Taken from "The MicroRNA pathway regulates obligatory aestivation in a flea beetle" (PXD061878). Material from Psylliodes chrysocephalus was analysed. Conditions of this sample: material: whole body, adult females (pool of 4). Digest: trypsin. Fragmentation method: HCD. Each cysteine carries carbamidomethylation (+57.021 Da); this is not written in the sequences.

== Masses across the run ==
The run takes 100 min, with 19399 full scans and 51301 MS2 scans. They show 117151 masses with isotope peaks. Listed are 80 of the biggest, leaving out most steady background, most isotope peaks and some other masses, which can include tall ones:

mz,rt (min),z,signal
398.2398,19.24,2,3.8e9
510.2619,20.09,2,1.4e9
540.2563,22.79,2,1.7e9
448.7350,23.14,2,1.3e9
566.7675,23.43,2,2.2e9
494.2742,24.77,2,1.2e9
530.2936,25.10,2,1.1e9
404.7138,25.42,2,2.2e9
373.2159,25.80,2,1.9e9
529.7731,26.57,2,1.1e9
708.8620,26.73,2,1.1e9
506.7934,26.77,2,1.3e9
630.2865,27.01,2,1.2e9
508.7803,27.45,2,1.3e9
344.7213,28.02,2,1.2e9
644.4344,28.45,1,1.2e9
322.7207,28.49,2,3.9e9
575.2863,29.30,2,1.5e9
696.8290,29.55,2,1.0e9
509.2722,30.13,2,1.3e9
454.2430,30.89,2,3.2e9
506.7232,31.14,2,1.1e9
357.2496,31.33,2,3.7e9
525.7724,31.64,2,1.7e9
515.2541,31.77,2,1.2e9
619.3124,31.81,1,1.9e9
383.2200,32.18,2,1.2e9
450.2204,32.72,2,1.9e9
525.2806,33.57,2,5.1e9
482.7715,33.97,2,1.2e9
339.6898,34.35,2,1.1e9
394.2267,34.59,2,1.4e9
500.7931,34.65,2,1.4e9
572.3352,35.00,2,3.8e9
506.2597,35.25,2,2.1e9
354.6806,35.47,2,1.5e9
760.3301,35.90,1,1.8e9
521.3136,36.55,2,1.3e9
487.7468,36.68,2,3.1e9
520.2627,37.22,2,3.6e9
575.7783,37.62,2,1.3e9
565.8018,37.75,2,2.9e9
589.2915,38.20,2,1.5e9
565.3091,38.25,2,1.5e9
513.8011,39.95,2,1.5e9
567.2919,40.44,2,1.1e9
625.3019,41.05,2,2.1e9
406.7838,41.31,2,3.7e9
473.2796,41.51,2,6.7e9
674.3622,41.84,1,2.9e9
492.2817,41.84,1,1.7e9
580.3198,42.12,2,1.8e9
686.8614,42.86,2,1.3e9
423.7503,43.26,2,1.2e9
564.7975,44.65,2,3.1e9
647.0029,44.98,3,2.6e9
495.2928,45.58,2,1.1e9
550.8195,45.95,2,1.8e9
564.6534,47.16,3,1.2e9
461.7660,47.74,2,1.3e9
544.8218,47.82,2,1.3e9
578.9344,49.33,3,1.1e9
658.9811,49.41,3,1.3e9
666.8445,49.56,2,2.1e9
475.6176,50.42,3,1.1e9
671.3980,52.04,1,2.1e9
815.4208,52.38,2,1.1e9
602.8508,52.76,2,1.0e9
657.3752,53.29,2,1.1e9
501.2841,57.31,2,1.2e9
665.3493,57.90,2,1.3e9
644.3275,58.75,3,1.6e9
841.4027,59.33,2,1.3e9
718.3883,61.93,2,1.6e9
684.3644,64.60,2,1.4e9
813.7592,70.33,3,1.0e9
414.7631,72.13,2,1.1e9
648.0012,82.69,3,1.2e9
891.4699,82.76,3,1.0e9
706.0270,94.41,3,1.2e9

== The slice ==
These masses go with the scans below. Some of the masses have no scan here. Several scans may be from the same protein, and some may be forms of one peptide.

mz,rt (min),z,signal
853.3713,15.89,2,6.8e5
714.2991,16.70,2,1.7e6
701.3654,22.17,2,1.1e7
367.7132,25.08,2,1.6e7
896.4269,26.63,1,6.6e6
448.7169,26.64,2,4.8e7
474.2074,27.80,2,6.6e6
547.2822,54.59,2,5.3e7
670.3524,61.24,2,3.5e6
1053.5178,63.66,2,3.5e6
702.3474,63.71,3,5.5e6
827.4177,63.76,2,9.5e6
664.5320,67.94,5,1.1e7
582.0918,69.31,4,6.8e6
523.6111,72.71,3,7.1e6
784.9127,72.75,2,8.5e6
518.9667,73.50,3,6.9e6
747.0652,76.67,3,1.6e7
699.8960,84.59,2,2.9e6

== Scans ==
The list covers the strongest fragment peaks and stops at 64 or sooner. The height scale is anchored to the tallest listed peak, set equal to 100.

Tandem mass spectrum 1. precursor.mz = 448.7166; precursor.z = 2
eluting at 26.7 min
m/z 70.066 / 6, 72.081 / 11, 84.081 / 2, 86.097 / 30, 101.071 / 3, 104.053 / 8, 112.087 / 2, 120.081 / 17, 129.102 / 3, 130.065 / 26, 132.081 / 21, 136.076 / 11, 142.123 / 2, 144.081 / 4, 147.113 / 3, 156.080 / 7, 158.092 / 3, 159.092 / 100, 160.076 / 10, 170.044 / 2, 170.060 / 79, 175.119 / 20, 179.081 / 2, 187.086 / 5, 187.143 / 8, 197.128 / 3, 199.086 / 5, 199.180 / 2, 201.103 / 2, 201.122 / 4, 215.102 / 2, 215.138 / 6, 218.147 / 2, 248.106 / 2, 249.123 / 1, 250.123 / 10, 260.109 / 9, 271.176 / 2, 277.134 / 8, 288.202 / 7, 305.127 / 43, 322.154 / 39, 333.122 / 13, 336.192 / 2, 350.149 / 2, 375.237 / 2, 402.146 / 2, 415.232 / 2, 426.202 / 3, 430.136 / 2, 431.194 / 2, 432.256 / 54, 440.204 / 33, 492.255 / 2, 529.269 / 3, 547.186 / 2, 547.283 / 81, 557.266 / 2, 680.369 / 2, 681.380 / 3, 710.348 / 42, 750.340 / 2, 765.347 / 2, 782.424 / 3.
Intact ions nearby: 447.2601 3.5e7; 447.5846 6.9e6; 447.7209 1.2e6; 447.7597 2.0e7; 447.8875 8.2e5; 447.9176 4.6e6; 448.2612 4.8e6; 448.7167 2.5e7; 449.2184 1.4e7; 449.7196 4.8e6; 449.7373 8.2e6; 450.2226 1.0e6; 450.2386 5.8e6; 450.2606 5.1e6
Call: WYDGSLR, probability 99%
Protein: VWFC domain-containing protein (PSYICH_LOCUS3564, A0A9P0G9B8)
Explained peaks: y1 = 175.119, y2 = 288.202, y3 = 375.237, y4 = 432.256, y5 = 547.283, y6 = 710.348, b2 = 350.149, y1-NH3 = 158.092, y2-NH3 = 271.176, y4-NH3 = 415.232, y5-H2O = 529.269, a2 = 322.154, precursor-NH3++ = 440.204, SL internal = 201.122, Imm-L/I = 86.097, Imm-R-NH3 = 112.087, Imm-Y = 136.076, Imm-W = 159.092

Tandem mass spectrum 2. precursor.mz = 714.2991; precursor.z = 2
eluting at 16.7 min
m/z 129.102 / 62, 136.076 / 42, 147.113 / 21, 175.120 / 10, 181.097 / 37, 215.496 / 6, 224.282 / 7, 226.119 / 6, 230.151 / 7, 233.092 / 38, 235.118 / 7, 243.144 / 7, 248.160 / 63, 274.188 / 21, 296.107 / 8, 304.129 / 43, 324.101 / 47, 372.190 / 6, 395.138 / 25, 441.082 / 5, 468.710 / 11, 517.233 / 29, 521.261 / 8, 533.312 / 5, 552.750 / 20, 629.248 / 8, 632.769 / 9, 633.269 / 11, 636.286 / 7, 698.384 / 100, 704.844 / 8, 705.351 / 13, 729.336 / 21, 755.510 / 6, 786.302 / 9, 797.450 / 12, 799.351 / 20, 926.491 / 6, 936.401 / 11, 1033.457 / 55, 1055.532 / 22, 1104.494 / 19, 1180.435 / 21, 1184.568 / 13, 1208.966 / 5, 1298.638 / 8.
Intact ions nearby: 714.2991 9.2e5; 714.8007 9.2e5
Call: YCAPHYDGTDTK, probability 99%
Protein: VWFC domain-containing protein (PSYICH_LOCUS3564, A0A9P0G9B8)
Explained peaks: y1 = 147.113, y2 = 248.160, y5 = 521.261, y6 = 636.286, y7 = 799.351, y8 = 936.401, y8++ = 468.710, y9 = 1033.457, y9++ = 517.233, y10 = 1104.494, y10++ = 552.750, y11++ = 632.769, b2 = 324.101, b3 = 395.138, b5 = 629.248, b10 = 1180.435, y1-H2O = 129.102, y2-H2O = 230.151, a2 = 296.107, PH internal = 235.118, Imm-Y = 136.076, y11++ iso1 = 633.269

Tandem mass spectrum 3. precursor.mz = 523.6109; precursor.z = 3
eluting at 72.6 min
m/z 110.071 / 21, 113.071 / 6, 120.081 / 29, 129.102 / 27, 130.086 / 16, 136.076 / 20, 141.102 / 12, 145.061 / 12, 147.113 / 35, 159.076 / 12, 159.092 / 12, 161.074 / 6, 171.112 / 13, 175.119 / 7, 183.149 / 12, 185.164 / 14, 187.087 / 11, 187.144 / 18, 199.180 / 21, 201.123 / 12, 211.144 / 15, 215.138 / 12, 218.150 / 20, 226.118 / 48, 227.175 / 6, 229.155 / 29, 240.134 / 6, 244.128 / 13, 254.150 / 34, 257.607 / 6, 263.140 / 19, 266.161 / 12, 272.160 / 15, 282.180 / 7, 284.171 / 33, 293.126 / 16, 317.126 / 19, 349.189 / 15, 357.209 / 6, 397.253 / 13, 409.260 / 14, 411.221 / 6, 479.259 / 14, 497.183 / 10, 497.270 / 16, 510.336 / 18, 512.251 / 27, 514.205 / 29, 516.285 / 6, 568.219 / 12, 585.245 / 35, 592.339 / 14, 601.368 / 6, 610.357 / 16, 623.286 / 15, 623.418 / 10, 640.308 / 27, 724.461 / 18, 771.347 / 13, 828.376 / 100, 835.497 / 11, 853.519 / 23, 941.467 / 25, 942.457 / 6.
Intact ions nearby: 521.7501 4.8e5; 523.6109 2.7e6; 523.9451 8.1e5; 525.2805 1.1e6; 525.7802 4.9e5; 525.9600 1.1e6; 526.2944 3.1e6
Call: GSVIGTLLGMQYMAK, probability 99%
Protein: Uncharacterized protein (PSYICH_LOCUS5550, A0A9P0GCF3)
Explained peaks: y1 = 147.113, y2 = 218.150, y3 = 349.189, y4 = 512.251, y5 = 640.308, y6 = 771.347, y7 = 828.376, y8 = 941.467, b2 = 145.061, b3 = 244.128, b4 = 357.209, y1-H2O = 129.102, y1-NH3 = 130.086, y2-NH3 = 201.123, y5-NH3 = 623.286, b3-H2O = 226.118, b6-H2O = 497.270, b7-H2O = 610.357, IGT-H2O internal = 254.150, IGT internal = 272.160, GMQ internal = 317.126, Imm-Y = 136.076

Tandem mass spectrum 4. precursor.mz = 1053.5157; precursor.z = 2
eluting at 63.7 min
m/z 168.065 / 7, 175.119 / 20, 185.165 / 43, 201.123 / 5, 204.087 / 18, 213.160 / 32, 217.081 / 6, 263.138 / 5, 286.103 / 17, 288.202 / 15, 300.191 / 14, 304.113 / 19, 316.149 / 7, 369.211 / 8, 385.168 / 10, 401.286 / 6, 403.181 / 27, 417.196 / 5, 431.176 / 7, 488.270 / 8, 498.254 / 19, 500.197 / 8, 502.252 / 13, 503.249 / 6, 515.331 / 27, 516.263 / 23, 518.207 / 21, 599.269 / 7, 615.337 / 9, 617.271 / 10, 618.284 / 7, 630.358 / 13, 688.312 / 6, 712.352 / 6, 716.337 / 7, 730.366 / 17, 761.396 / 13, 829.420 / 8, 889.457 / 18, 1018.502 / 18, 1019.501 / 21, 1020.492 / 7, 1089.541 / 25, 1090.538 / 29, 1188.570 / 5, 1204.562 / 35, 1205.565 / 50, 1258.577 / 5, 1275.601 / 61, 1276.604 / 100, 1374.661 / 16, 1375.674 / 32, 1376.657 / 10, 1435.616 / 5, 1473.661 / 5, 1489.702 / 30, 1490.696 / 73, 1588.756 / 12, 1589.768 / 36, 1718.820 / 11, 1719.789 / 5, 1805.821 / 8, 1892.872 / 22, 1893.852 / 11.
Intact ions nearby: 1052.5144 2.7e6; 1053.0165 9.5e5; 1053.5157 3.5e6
Call: VISSEVDVADAEQMDNILR via the M+2 peak, probability 99%
Protein: Uncharacterized protein (PSYICH_LOCUS5550, A0A9P0GCF3)
Explained peaks: y1 = 175.119, y2 = 288.202, y3 = 401.286, y4 = 515.331, y5 = 630.358, y6 = 761.396, y7 = 889.457, y8 = 1018.502, y9 = 1089.541, y10 = 1204.562, y11 = 1275.601, y12 = 1374.661, y13 = 1489.702, y14 = 1588.756, b2 = 213.160, b3 = 300.191, b5 = 516.263, b6 = 615.337, b7 = 730.366, b8 = 829.420, y11-NH3 = 1258.577, b4-H2O = 369.211, b5-H2O = 498.254, b7-H2O = 712.352, a2 = 185.165, a5 = 488.270, IS internal = 201.123, SE internal = 217.081, SSE-H2O internal = 286.103, SSE internal = 304.113, SEV internal = 316.149, SSEV internal = 403.181, ISSE internal = 417.196, SEVD internal = 431.176, y8 iso1 = 1019.501, y9 iso1 = 1090.538, y10 iso1 = 1205.565, y11 iso1 = 1276.604, y12 iso1 = 1375.674, y13 iso1 = 1490.696, y14 iso1 = 1589.768

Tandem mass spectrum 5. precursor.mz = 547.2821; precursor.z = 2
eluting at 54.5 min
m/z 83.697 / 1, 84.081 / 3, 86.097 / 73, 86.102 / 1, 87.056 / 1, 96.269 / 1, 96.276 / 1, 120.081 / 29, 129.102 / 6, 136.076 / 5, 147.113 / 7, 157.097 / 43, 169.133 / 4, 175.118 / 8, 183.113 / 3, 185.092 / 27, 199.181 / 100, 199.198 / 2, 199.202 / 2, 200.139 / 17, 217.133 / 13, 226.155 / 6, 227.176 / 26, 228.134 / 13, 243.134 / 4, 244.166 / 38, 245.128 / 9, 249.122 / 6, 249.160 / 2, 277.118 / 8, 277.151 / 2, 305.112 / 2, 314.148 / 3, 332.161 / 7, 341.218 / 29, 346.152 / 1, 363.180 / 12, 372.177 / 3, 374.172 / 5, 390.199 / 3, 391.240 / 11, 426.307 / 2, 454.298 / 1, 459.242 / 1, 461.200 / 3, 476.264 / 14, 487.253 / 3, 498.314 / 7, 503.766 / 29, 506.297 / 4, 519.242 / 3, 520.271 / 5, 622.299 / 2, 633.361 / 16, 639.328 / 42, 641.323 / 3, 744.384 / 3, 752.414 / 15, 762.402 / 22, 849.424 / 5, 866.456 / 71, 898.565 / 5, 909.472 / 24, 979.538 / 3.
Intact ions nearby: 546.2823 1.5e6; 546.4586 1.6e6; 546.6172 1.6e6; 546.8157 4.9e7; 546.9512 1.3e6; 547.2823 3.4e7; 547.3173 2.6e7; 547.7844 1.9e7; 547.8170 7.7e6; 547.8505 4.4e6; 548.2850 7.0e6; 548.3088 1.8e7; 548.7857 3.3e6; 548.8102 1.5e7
Call: SPFELEFPK, probability 99%
Protein: Uncharacterized protein (PSYICH_LOCUS5550, A0A9P0GCF3)
Explained peaks: y1 = 147.113, y2 = 244.166, y5 = 633.361, y6 = 762.402, y7 = 909.472, y8++ = 503.766, b2 = 185.092, b3 = 332.161, b4 = 461.200, y1-H2O = 129.102, y2-H2O = 226.155, b3-H2O = 314.148, a2 = 157.097, PF-CO internal = 217.133, EL internal = 243.134, PF internal = 245.128, FE-CO internal = 249.122, FE internal = 277.118, ELE internal = 372.177, PFE internal = 374.172, PFEL internal = 487.253, FELE internal = 519.242, Imm-K-NH3 = 84.081, Imm-L/I = 86.097, Imm-F = 120.081
Looks chimeric with: LINIYLGMR (2+, m/z 546.82): y1 = 175.118, b2 = 227.176, b3 = 341.218, y3 = 363.180, y4 = 476.264, y5 = 639.328, y6 = 752.414, y7 = 866.456, y8 = 979.538

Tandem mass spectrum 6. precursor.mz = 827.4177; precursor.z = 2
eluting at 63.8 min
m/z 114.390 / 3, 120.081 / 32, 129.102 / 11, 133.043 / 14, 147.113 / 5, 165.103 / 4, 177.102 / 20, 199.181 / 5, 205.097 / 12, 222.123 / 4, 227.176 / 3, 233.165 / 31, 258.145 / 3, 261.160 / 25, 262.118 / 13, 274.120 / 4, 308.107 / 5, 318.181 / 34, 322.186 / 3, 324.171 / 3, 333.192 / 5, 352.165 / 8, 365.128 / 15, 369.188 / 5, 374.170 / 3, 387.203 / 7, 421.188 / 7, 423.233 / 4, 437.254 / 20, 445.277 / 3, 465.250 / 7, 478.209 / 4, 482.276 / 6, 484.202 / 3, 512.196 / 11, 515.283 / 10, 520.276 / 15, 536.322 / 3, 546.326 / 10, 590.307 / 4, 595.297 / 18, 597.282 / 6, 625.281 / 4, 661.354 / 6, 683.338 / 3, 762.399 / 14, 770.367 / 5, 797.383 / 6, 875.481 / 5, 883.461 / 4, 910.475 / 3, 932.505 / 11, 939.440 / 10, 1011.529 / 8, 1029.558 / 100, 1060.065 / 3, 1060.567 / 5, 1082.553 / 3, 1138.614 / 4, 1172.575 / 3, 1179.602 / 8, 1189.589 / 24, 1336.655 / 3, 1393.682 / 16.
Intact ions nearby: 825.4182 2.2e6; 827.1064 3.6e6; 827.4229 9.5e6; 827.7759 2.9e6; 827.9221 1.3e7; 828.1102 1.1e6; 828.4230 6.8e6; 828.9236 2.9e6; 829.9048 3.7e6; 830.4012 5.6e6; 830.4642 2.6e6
Call: IFGFCPGLTDTNALK, probability 99%
Protein: Uncharacterized protein (PSYICH_LOCUS5550, A0A9P0GCF3)
Explained peaks: y1 = 147.113, y4 = 445.277, y5 = 546.326, y6 = 661.354, y7 = 762.399, y8 = 875.481, y9 = 932.505, y10 = 1029.558, y10++ = 515.283, y11 = 1189.589, y11++ = 595.297, y12 = 1336.655, y13 = 1393.682, b2 = 261.160, b3 = 318.181, b4 = 465.250, b5 = 625.281, y1-H2O = 129.102, a2 = 233.165, a4 = 437.254, a5 = 597.282, FC internal = 308.107, FGF internal = 352.165, GFC internal = 365.128, FGFC internal = 512.196, Imm-F = 120.081, Imm-C(cam) = 133.043
Looks chimeric with: GFGVTLAHIFKEPATINYPFEK (3+, m/z 827.11): b2 = 205.097, b3 = 262.118, y4 = 520.276, y5 = 683.338, y6 = 797.383, y9 = 1082.553, y10 = 1179.602

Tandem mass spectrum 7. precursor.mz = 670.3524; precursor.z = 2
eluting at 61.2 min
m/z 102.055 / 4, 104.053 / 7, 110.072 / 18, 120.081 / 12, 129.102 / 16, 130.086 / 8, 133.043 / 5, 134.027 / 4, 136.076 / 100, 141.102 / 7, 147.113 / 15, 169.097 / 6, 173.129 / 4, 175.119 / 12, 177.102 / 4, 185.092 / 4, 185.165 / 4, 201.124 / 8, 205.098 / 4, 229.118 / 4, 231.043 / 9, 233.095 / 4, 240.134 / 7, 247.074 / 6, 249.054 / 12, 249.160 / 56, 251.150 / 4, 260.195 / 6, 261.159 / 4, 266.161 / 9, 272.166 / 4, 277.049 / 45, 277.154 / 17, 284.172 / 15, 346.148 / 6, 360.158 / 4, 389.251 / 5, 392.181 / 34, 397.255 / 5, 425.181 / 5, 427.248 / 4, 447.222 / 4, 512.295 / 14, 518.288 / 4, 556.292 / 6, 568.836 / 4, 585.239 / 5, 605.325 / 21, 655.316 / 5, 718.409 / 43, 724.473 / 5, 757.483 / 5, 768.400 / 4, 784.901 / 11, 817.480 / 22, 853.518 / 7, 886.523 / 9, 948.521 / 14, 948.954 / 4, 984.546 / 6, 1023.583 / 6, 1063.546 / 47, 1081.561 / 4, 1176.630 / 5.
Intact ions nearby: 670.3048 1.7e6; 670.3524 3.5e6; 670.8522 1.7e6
Call: YLDMVLSETLR, probability 99%
Protein: Cytochrome P450 (PSYICH_LOCUS13361, A0A9P0DB39)
Explained peaks: y1 = 175.119, y3 = 389.251, y4 = 518.288, y5 = 605.325, y6 = 718.409, y7 = 817.480, y8 = 948.521, y9 = 1063.546, y10 = 1176.630, b2 = 277.154, b3 = 392.181, a2 = 249.160, LS-CO internal = 173.129, LS internal = 201.124, LD internal = 229.118, DM internal = 247.074, LDM internal = 360.158, Imm-E = 102.055, Imm-M = 104.053, Imm-Y = 136.076

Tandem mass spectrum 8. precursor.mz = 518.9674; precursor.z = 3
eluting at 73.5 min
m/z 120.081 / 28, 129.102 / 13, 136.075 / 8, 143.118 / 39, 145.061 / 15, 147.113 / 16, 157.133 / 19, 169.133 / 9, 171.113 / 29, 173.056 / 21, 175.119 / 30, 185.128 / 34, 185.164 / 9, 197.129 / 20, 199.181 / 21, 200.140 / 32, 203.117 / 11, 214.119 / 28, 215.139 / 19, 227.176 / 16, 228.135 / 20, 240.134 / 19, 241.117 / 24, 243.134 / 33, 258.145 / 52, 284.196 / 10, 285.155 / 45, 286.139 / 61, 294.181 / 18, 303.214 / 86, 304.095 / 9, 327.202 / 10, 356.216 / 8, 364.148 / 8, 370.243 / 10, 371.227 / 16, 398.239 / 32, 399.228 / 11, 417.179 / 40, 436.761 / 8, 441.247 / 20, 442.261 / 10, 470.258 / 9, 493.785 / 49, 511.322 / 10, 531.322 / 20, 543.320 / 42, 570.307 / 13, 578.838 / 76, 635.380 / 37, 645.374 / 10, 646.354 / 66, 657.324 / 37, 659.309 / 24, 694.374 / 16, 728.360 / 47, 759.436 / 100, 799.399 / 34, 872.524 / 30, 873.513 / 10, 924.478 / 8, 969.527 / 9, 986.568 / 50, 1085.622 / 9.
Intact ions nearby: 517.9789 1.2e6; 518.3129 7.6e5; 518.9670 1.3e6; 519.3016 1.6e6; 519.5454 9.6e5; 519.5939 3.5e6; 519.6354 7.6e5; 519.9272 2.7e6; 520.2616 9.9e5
Call: N(deam)GLLAVNILDIDKR, probability 95%
Protein: Uncharacterized protein (PSYICH_LOCUS5550, A0A9P0GCF3)
Explained peaks: y1 = 175.119, y2 = 303.214, y4 = 531.322, y5 = 646.354, y6 = 759.436, y7 = 872.524, y7++ = 436.761, y8 = 986.568, y8++ = 493.785, y9 = 1085.622, y9++ = 543.320, y10++ = 578.838, y11++ = 635.380, b2 = 173.056, b3 = 286.139, b4 = 399.228, b5 = 470.258, y8-NH3 = 969.527, a2 = 145.061, a3 = 258.145, a4 = 371.227, GL-CO internal = 143.118, LA-CO internal = 157.133, GL internal = 171.113, LA internal = 185.128, LL-CO internal = 199.181, NI-CO internal = 200.140, VN internal = 214.119, LL internal = 227.176, NI internal = 228.135, GLL internal = 284.196, AVN internal = 285.155, VNI internal = 327.202, LAVN internal = 398.239

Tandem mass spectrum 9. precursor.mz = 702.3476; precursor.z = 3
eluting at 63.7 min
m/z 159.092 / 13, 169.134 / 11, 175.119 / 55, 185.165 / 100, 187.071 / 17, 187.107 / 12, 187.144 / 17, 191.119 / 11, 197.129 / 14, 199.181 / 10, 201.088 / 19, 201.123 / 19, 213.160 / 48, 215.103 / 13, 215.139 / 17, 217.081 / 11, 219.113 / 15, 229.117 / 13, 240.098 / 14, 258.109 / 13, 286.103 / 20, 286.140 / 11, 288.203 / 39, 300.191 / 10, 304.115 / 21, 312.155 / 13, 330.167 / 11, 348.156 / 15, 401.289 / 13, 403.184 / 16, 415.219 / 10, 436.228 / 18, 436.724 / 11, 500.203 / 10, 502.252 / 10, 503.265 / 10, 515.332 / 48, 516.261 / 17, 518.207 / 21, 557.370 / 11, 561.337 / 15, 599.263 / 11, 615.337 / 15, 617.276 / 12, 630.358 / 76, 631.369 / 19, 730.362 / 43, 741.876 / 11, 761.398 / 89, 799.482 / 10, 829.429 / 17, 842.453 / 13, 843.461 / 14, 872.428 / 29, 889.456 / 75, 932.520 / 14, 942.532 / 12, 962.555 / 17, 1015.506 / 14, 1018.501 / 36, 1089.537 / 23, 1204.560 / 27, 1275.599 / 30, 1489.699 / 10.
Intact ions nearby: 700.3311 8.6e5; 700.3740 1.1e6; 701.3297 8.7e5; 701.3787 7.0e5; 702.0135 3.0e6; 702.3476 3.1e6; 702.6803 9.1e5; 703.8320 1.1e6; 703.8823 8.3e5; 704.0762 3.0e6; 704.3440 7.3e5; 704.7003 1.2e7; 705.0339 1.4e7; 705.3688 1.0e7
Call: VISSEVDVADAEQMDNILR via the M+1 peak, probability 99%
Protein: Uncharacterized protein (PSYICH_LOCUS5550, A0A9P0GCF3)
Explained peaks: y1 = 175.119, y2 = 288.203, y3 = 401.289, y4 = 515.332, y5 = 630.358, y6 = 761.398, y7 = 889.456, y8 = 1018.501, y9 = 1089.537, y10 = 1204.560, y11 = 1275.599, y13 = 1489.699, b2 = 213.160, b3 = 300.191, b5 = 516.261, b6 = 615.337, b7 = 730.362, b8 = 829.429, b10 = 1015.506, y7-NH3 = 872.428, y7-H2O++ = 436.228, y7-NH3++ = 436.724, a2 = 185.165, AD internal = 187.071, VD-CO internal = 187.107, AE internal = 201.088, IS internal = 201.123, VD internal = 215.103, SE internal = 217.081, EV internal = 229.117, EQ-H2O internal = 240.098, EQ internal = 258.109, SSE-H2O internal = 286.103, DVA internal = 286.140, SSE internal = 304.115, SSEV internal = 403.184

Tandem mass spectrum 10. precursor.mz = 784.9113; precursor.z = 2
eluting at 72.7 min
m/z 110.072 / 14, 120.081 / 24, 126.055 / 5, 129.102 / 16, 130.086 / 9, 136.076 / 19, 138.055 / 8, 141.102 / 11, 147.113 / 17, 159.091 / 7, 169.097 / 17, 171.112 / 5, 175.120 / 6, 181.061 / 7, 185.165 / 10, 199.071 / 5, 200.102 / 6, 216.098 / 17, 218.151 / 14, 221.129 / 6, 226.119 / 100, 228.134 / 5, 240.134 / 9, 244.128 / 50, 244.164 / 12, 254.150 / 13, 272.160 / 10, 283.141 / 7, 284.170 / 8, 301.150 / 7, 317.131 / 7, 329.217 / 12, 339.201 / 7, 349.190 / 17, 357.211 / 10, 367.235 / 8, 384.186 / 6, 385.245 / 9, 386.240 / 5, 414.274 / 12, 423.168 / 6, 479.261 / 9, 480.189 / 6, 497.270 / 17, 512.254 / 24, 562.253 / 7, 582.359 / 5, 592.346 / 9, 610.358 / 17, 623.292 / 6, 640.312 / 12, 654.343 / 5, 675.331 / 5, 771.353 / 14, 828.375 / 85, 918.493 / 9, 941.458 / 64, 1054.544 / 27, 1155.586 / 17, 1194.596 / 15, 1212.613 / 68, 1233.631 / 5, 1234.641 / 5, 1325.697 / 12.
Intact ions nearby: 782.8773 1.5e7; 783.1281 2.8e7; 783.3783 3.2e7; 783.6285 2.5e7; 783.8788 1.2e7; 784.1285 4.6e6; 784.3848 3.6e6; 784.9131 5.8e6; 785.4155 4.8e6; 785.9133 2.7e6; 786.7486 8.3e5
The same neutral mass as scan 3, in a different charge state and at about the same time. Recurring here: scan 3's y1, y2, y3, y4, y5, y6, y7 and y8.
Call: GSVIGTLLGMQYMAK, probability 99%
Protein: Uncharacterized protein (PSYICH_LOCUS5550, A0A9P0GCF3)
Explained peaks: y1 = 147.113, y2 = 218.151, y3 = 349.190, y4 = 512.254, y5 = 640.312, y6 = 771.353, y7 = 828.375, y8 = 941.458, y9 = 1054.544, y10 = 1155.586, y11 = 1212.613, y12 = 1325.697, b3 = 244.128, b4 = 357.211, y1-H2O = 129.102, y1-NH3 = 130.086, y5-NH3 = 623.292, y11-H2O = 1194.596, y12-H2O++ = 654.343, b3-H2O = 226.119, b4-H2O = 339.201, b6-H2O = 497.270, b7-H2O = 610.358, a4 = 329.217, IG internal = 171.112, IGT-H2O internal = 254.150, IGT internal = 272.160, IGTL internal = 385.245, MQY internal = 423.168, GMQY internal = 480.189, Imm-Y = 136.076

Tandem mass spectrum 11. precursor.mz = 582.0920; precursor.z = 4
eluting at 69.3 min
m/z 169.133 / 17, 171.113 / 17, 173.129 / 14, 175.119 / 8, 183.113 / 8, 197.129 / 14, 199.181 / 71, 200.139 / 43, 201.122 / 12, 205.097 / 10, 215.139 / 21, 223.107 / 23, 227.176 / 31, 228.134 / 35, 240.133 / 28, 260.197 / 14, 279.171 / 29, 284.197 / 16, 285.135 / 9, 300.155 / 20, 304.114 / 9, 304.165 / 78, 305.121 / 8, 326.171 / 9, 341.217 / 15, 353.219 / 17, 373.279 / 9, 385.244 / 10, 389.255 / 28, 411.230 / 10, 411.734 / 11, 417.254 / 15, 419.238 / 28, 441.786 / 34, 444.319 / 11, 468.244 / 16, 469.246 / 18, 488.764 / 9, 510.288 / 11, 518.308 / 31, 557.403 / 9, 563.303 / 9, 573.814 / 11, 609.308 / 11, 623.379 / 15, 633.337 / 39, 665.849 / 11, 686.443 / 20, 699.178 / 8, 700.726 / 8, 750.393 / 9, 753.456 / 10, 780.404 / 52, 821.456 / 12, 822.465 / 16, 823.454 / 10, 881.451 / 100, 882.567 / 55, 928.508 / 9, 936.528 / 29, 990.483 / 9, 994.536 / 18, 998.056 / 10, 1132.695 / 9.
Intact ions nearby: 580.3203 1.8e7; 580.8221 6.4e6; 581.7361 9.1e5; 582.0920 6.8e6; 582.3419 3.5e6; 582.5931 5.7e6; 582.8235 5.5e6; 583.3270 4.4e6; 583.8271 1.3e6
Call: ILNLNNNLFHHIPVEIALLK, probability 99%
Protein: RING-type domain-containing protein (PSYICH_LOCUS3119, A0A9P0CPS2)
Explained peaks: y2 = 260.197, y3 = 373.279, y4 = 444.319, y5 = 557.403, y6 = 686.443, y8 = 882.567, y8++ = 441.786, y10 = 1132.695, y16++ = 936.528, b2 = 227.176, b3 = 341.217, b11++ = 665.849, a2 = 199.181, PVE internal = 326.171, PVEIAL internal = 623.379
Looks chimeric with: GLITFDVPFR (2+, m/z 582.83): b2 = 171.113, y1 = 175.119, b3 = 284.197, b4 = 385.244, y3 = 419.238, y4 = 518.308, y5 = 633.337, y6 = 780.404, y7 = 881.451, y8 = 994.536

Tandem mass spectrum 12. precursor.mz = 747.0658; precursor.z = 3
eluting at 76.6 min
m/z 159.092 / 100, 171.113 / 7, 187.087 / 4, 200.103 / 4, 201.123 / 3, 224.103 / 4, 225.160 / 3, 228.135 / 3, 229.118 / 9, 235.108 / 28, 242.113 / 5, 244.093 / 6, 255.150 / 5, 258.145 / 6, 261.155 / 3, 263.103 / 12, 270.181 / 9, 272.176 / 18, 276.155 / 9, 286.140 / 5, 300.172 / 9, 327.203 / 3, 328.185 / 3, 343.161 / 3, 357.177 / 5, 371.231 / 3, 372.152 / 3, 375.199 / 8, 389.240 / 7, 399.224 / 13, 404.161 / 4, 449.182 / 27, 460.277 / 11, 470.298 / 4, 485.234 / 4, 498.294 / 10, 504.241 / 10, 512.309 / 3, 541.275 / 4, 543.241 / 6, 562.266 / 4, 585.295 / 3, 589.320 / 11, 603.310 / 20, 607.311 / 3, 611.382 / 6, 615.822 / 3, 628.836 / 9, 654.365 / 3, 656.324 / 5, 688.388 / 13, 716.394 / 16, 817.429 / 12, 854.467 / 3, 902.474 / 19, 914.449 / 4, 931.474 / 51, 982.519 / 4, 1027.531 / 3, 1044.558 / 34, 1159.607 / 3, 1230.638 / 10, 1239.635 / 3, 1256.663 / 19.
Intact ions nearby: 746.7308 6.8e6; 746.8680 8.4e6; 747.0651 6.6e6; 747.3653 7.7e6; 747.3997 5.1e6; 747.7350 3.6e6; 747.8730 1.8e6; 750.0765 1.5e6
Call: GLVEVLGDAQPGSIWIVENNK via the M+1 peak, probability 99%
Protein: Uncharacterized protein (PSYICH_LOCUS5550, A0A9P0GCF3)
Explained peaks: y2 = 261.155, y3 = 375.199, y4 = 504.241, y5 = 603.310, y6 = 716.394, y7 = 902.474, y10 = 1159.607, y11 = 1256.663, y11++ = 628.836, b2 = 171.113, b3 = 270.181, b4 = 399.224, b5 = 498.294, b6 = 611.382, b9 = 854.467, b10 = 982.519, y5-H2O = 585.295, y11-NH3 = 1239.635, a4 = 371.231, a5 = 470.298, AQ internal = 200.103, SI internal = 201.123, PGS-H2O internal = 224.103, VE internal = 229.118, PGS internal = 242.113, EN internal = 244.093, GSI internal = 258.145, IW-CO internal = 272.176, LGD internal = 286.140, IW internal = 300.172, VEV internal = 328.185, VEN internal = 343.161, LGDA internal = 357.177, GDAQ internal = 372.152, PGSIW internal = 541.275, PGSIWI internal = 654.365, Imm-W = 159.092

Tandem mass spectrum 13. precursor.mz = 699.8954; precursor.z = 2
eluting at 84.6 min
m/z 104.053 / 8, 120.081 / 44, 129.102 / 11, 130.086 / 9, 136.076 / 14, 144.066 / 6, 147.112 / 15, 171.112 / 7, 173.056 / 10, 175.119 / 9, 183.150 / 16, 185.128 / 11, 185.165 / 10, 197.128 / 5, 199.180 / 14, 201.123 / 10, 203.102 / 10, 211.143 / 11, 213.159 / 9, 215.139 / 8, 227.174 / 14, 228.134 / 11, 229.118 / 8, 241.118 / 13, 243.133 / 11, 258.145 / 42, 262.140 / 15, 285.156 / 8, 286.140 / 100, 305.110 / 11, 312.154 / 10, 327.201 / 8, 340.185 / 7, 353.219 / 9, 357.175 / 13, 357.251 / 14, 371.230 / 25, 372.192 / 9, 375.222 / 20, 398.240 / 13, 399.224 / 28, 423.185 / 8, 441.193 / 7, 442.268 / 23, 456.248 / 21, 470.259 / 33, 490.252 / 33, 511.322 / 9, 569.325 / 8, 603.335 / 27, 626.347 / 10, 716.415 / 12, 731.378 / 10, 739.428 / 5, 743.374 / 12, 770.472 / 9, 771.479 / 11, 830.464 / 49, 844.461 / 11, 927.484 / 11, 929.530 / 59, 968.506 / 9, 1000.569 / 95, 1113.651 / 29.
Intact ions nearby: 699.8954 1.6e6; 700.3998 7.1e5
Against scan 8, this peptide measures about 156.10 Da lighter. The peaks in common include that scan's b2, b3, b4 and b5. Moved by the same mass: that scan's y2 to 147.112 (y1 here), y4 to 375.222 (y3 here), y5 to 490.252 (y4 here), y6 to 603.335 (y5 here), y7 to 716.415 (y6 here).
Call: N(deam)GLLAVNILDIDK, probability 98%
Protein: Uncharacterized protein (PSYICH_LOCUS5550, A0A9P0GCF3)
Explained peaks: y1 = 147.112, y2 = 262.140, y3 = 375.222, y4 = 490.252, y5 = 603.335, y6 = 716.415, y7 = 830.464, y8 = 929.530, y9 = 1000.569, y10 = 1113.651, b2 = 173.056, b3 = 286.140, b4 = 399.224, b5 = 470.259, b6 = 569.325, y1-H2O = 129.102, y1-NH3 = 130.086, a3 = 258.145, a4 = 371.230, a5 = 442.268, GL internal = 171.112, LA internal = 185.128, LL-CO internal = 199.180, LD-CO internal = 201.123, LL internal = 227.174, NI internal = 228.134, LD internal = 229.118, AVN internal = 285.156, VNI internal = 327.201, LAVN internal = 398.240, NILD internal = 456.248

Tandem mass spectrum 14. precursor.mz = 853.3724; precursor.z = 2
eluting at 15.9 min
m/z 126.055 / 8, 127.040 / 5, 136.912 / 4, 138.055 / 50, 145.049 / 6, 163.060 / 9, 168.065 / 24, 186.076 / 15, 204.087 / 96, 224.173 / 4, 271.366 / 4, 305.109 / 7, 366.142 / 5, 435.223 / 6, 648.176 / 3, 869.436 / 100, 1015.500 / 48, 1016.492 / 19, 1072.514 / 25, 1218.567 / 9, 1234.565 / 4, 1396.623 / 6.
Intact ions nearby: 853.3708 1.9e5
Call: unassigned

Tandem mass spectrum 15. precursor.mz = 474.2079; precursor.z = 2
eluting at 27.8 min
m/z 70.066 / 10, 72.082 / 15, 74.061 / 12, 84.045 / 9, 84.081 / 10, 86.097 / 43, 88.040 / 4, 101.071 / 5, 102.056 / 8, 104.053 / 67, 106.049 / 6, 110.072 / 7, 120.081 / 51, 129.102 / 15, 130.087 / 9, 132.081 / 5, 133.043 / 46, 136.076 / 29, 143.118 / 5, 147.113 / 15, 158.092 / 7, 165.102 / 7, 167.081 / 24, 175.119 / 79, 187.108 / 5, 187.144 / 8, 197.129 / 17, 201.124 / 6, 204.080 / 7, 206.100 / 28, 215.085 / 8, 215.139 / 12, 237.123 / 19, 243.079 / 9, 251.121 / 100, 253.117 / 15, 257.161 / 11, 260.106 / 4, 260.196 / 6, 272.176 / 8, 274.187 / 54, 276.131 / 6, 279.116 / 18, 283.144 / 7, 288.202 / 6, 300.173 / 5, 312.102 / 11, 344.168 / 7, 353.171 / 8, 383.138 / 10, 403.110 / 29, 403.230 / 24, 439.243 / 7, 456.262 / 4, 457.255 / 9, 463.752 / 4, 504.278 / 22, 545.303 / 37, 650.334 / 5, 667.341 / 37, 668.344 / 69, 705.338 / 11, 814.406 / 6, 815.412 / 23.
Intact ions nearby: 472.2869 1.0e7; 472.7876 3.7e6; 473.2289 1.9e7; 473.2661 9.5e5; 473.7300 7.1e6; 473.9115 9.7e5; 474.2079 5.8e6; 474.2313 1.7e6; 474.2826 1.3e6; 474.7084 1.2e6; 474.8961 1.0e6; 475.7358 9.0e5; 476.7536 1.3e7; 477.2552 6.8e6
Call: (pyro)-QMCAAEVR, probability 99%
Protein: VWFC domain-containing protein (PSYICH_LOCUS3564, A0A9P0G9B8)
Explained peaks: y1 = 175.119, y2 = 274.187, y3 = 403.230, y5 = 545.303, y6 = 705.338, y6++ = 353.171, b2 = 243.079, b3 = 403.110, y1-NH3 = 158.092, y2-NH3 = 257.161, y6-H2O++ = 344.168, a1 = 84.045, a2 = 215.085, Imm-V = 72.082, Imm-Q = 101.071, Imm-E = 102.056, Imm-M = 104.053, Imm-C(cam) = 133.043

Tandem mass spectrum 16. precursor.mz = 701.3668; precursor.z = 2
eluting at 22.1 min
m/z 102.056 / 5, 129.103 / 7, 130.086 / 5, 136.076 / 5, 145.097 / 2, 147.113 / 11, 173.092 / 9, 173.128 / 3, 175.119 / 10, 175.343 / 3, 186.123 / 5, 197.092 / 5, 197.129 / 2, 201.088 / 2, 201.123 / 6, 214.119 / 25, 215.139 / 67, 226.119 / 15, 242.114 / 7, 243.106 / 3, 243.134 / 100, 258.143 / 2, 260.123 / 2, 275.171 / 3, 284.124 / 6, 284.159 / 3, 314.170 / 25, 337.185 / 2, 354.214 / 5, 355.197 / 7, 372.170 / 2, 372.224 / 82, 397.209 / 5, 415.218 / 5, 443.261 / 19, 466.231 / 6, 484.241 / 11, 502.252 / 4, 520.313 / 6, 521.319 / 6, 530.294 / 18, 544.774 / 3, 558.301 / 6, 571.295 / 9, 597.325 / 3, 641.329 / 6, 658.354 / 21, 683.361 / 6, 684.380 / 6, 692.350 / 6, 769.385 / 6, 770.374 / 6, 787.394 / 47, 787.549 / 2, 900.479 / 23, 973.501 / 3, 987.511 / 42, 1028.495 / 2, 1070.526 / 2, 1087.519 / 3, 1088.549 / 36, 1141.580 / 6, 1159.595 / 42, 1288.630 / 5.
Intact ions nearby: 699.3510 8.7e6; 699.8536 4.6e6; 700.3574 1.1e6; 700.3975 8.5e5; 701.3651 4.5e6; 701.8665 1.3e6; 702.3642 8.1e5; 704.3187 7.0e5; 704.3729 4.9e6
Call: LEATSIEQSAPQK, probability 99%
Protein: Uncharacterized protein (PSYICH_LOCUS5550, A0A9P0GCF3)
Explained peaks: y1 = 147.113, y2 = 275.171, y3 = 372.224, y4 = 443.261, y5 = 530.294, y6 = 658.354, y7 = 787.394, y8 = 900.479, y9 = 987.511, y10 = 1088.549, y11 = 1159.595, y12 = 1288.630, b2 = 243.134, b3 = 314.170, b4 = 415.218, b5 = 502.252, y1-H2O = 129.103, y1-NH3 = 130.086, y2-NH3 = 258.143, y3-H2O = 354.214, y3-NH3 = 355.197, y6-NH3 = 641.329, y7-H2O = 769.385, y7-NH3 = 770.374, y11-H2O = 1141.580, y11-H2O++ = 571.295, b4-H2O = 397.209, b5-H2O = 484.241, b6-H2O = 597.325, a2 = 215.139, AT-CO internal = 145.097, AT internal = 173.092, SI-CO internal = 173.128, EA internal = 201.088, SI internal = 201.123, PQ internal = 226.119, ATS-H2O internal = 242.114, ATS internal = 260.123, Imm-E = 102.056

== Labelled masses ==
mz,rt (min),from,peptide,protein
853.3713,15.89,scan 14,unlabelled,-
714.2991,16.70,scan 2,YCAPHYDGTDTK,VWFC domain-containing protein (A0A9P0G9B8)
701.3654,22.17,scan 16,LEATSIEQSAPQK,Uncharacterized protein (A0A9P0GCF3)
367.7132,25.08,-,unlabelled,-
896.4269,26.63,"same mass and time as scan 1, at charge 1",WYDGSLR,VWFC domain-containing protein (A0A9P0G9B8)
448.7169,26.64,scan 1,WYDGSLR,VWFC domain-containing protein (A0A9P0G9B8)
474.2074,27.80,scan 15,(pyro)-QMCAAEVR,VWFC domain-containing protein (A0A9P0G9B8)
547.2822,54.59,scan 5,SPFELEFPK,Uncharacterized protein (A0A9P0GCF3)
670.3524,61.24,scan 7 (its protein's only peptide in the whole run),YLDMVLSETLR,Cytochrome P450 (A0A9P0DB39) (rests on one peptide)
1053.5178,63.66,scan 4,VISSEVDVADAEQMDNILR via the M+2 peak,Uncharacterized protein (A0A9P0GCF3)
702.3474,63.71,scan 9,VISSEVDVADAEQMDNILR via the M+1 peak,Uncharacterized protein (A0A9P0GCF3)
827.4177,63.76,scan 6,IFGFCPGLTDTNALK,Uncharacterized protein (A0A9P0GCF3)
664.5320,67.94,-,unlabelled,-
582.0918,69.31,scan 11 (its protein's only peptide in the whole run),ILNLNNNLFHHIPVEIALLK,RING-type domain-containing protein (A0A9P0CPS2) (rests on one peptide)
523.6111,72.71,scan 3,GSVIGTLLGMQYMAK,Uncharacterized protein (A0A9P0GCF3)
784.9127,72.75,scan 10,GSVIGTLLGMQYMAK,Uncharacterized protein (A0A9P0GCF3)
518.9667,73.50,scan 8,N(deam)GLLAVNILDIDKR,Uncharacterized protein (A0A9P0GCF3)
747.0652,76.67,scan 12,GLVEVLGDAQPGSIWIVENNK via the M+1 peak,Uncharacterized protein (A0A9P0GCF3)
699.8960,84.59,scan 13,N(deam)GLLAVNILDIDK,Uncharacterized protein (A0A9P0GCF3)

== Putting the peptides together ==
- Scans 1, 2 and 15: 3 peptides of VWFC domain-containing protein (PSYICH_LOCUS3564, A0A9P0G9B8). These scans cover residues 180-187, 195-206 and 256-262 of its 301 residues.
- Scans 3, 4, 5, 6, 8, 9, 10, 12, 13 and 16: 8 peptides of Uncharacterized protein (PSYICH_LOCUS5550, A0A9P0GCF3). These scans cover residues 25-37, 65-78, 96-114, 148-162, 216-230 and 263-292 of its 317 residues.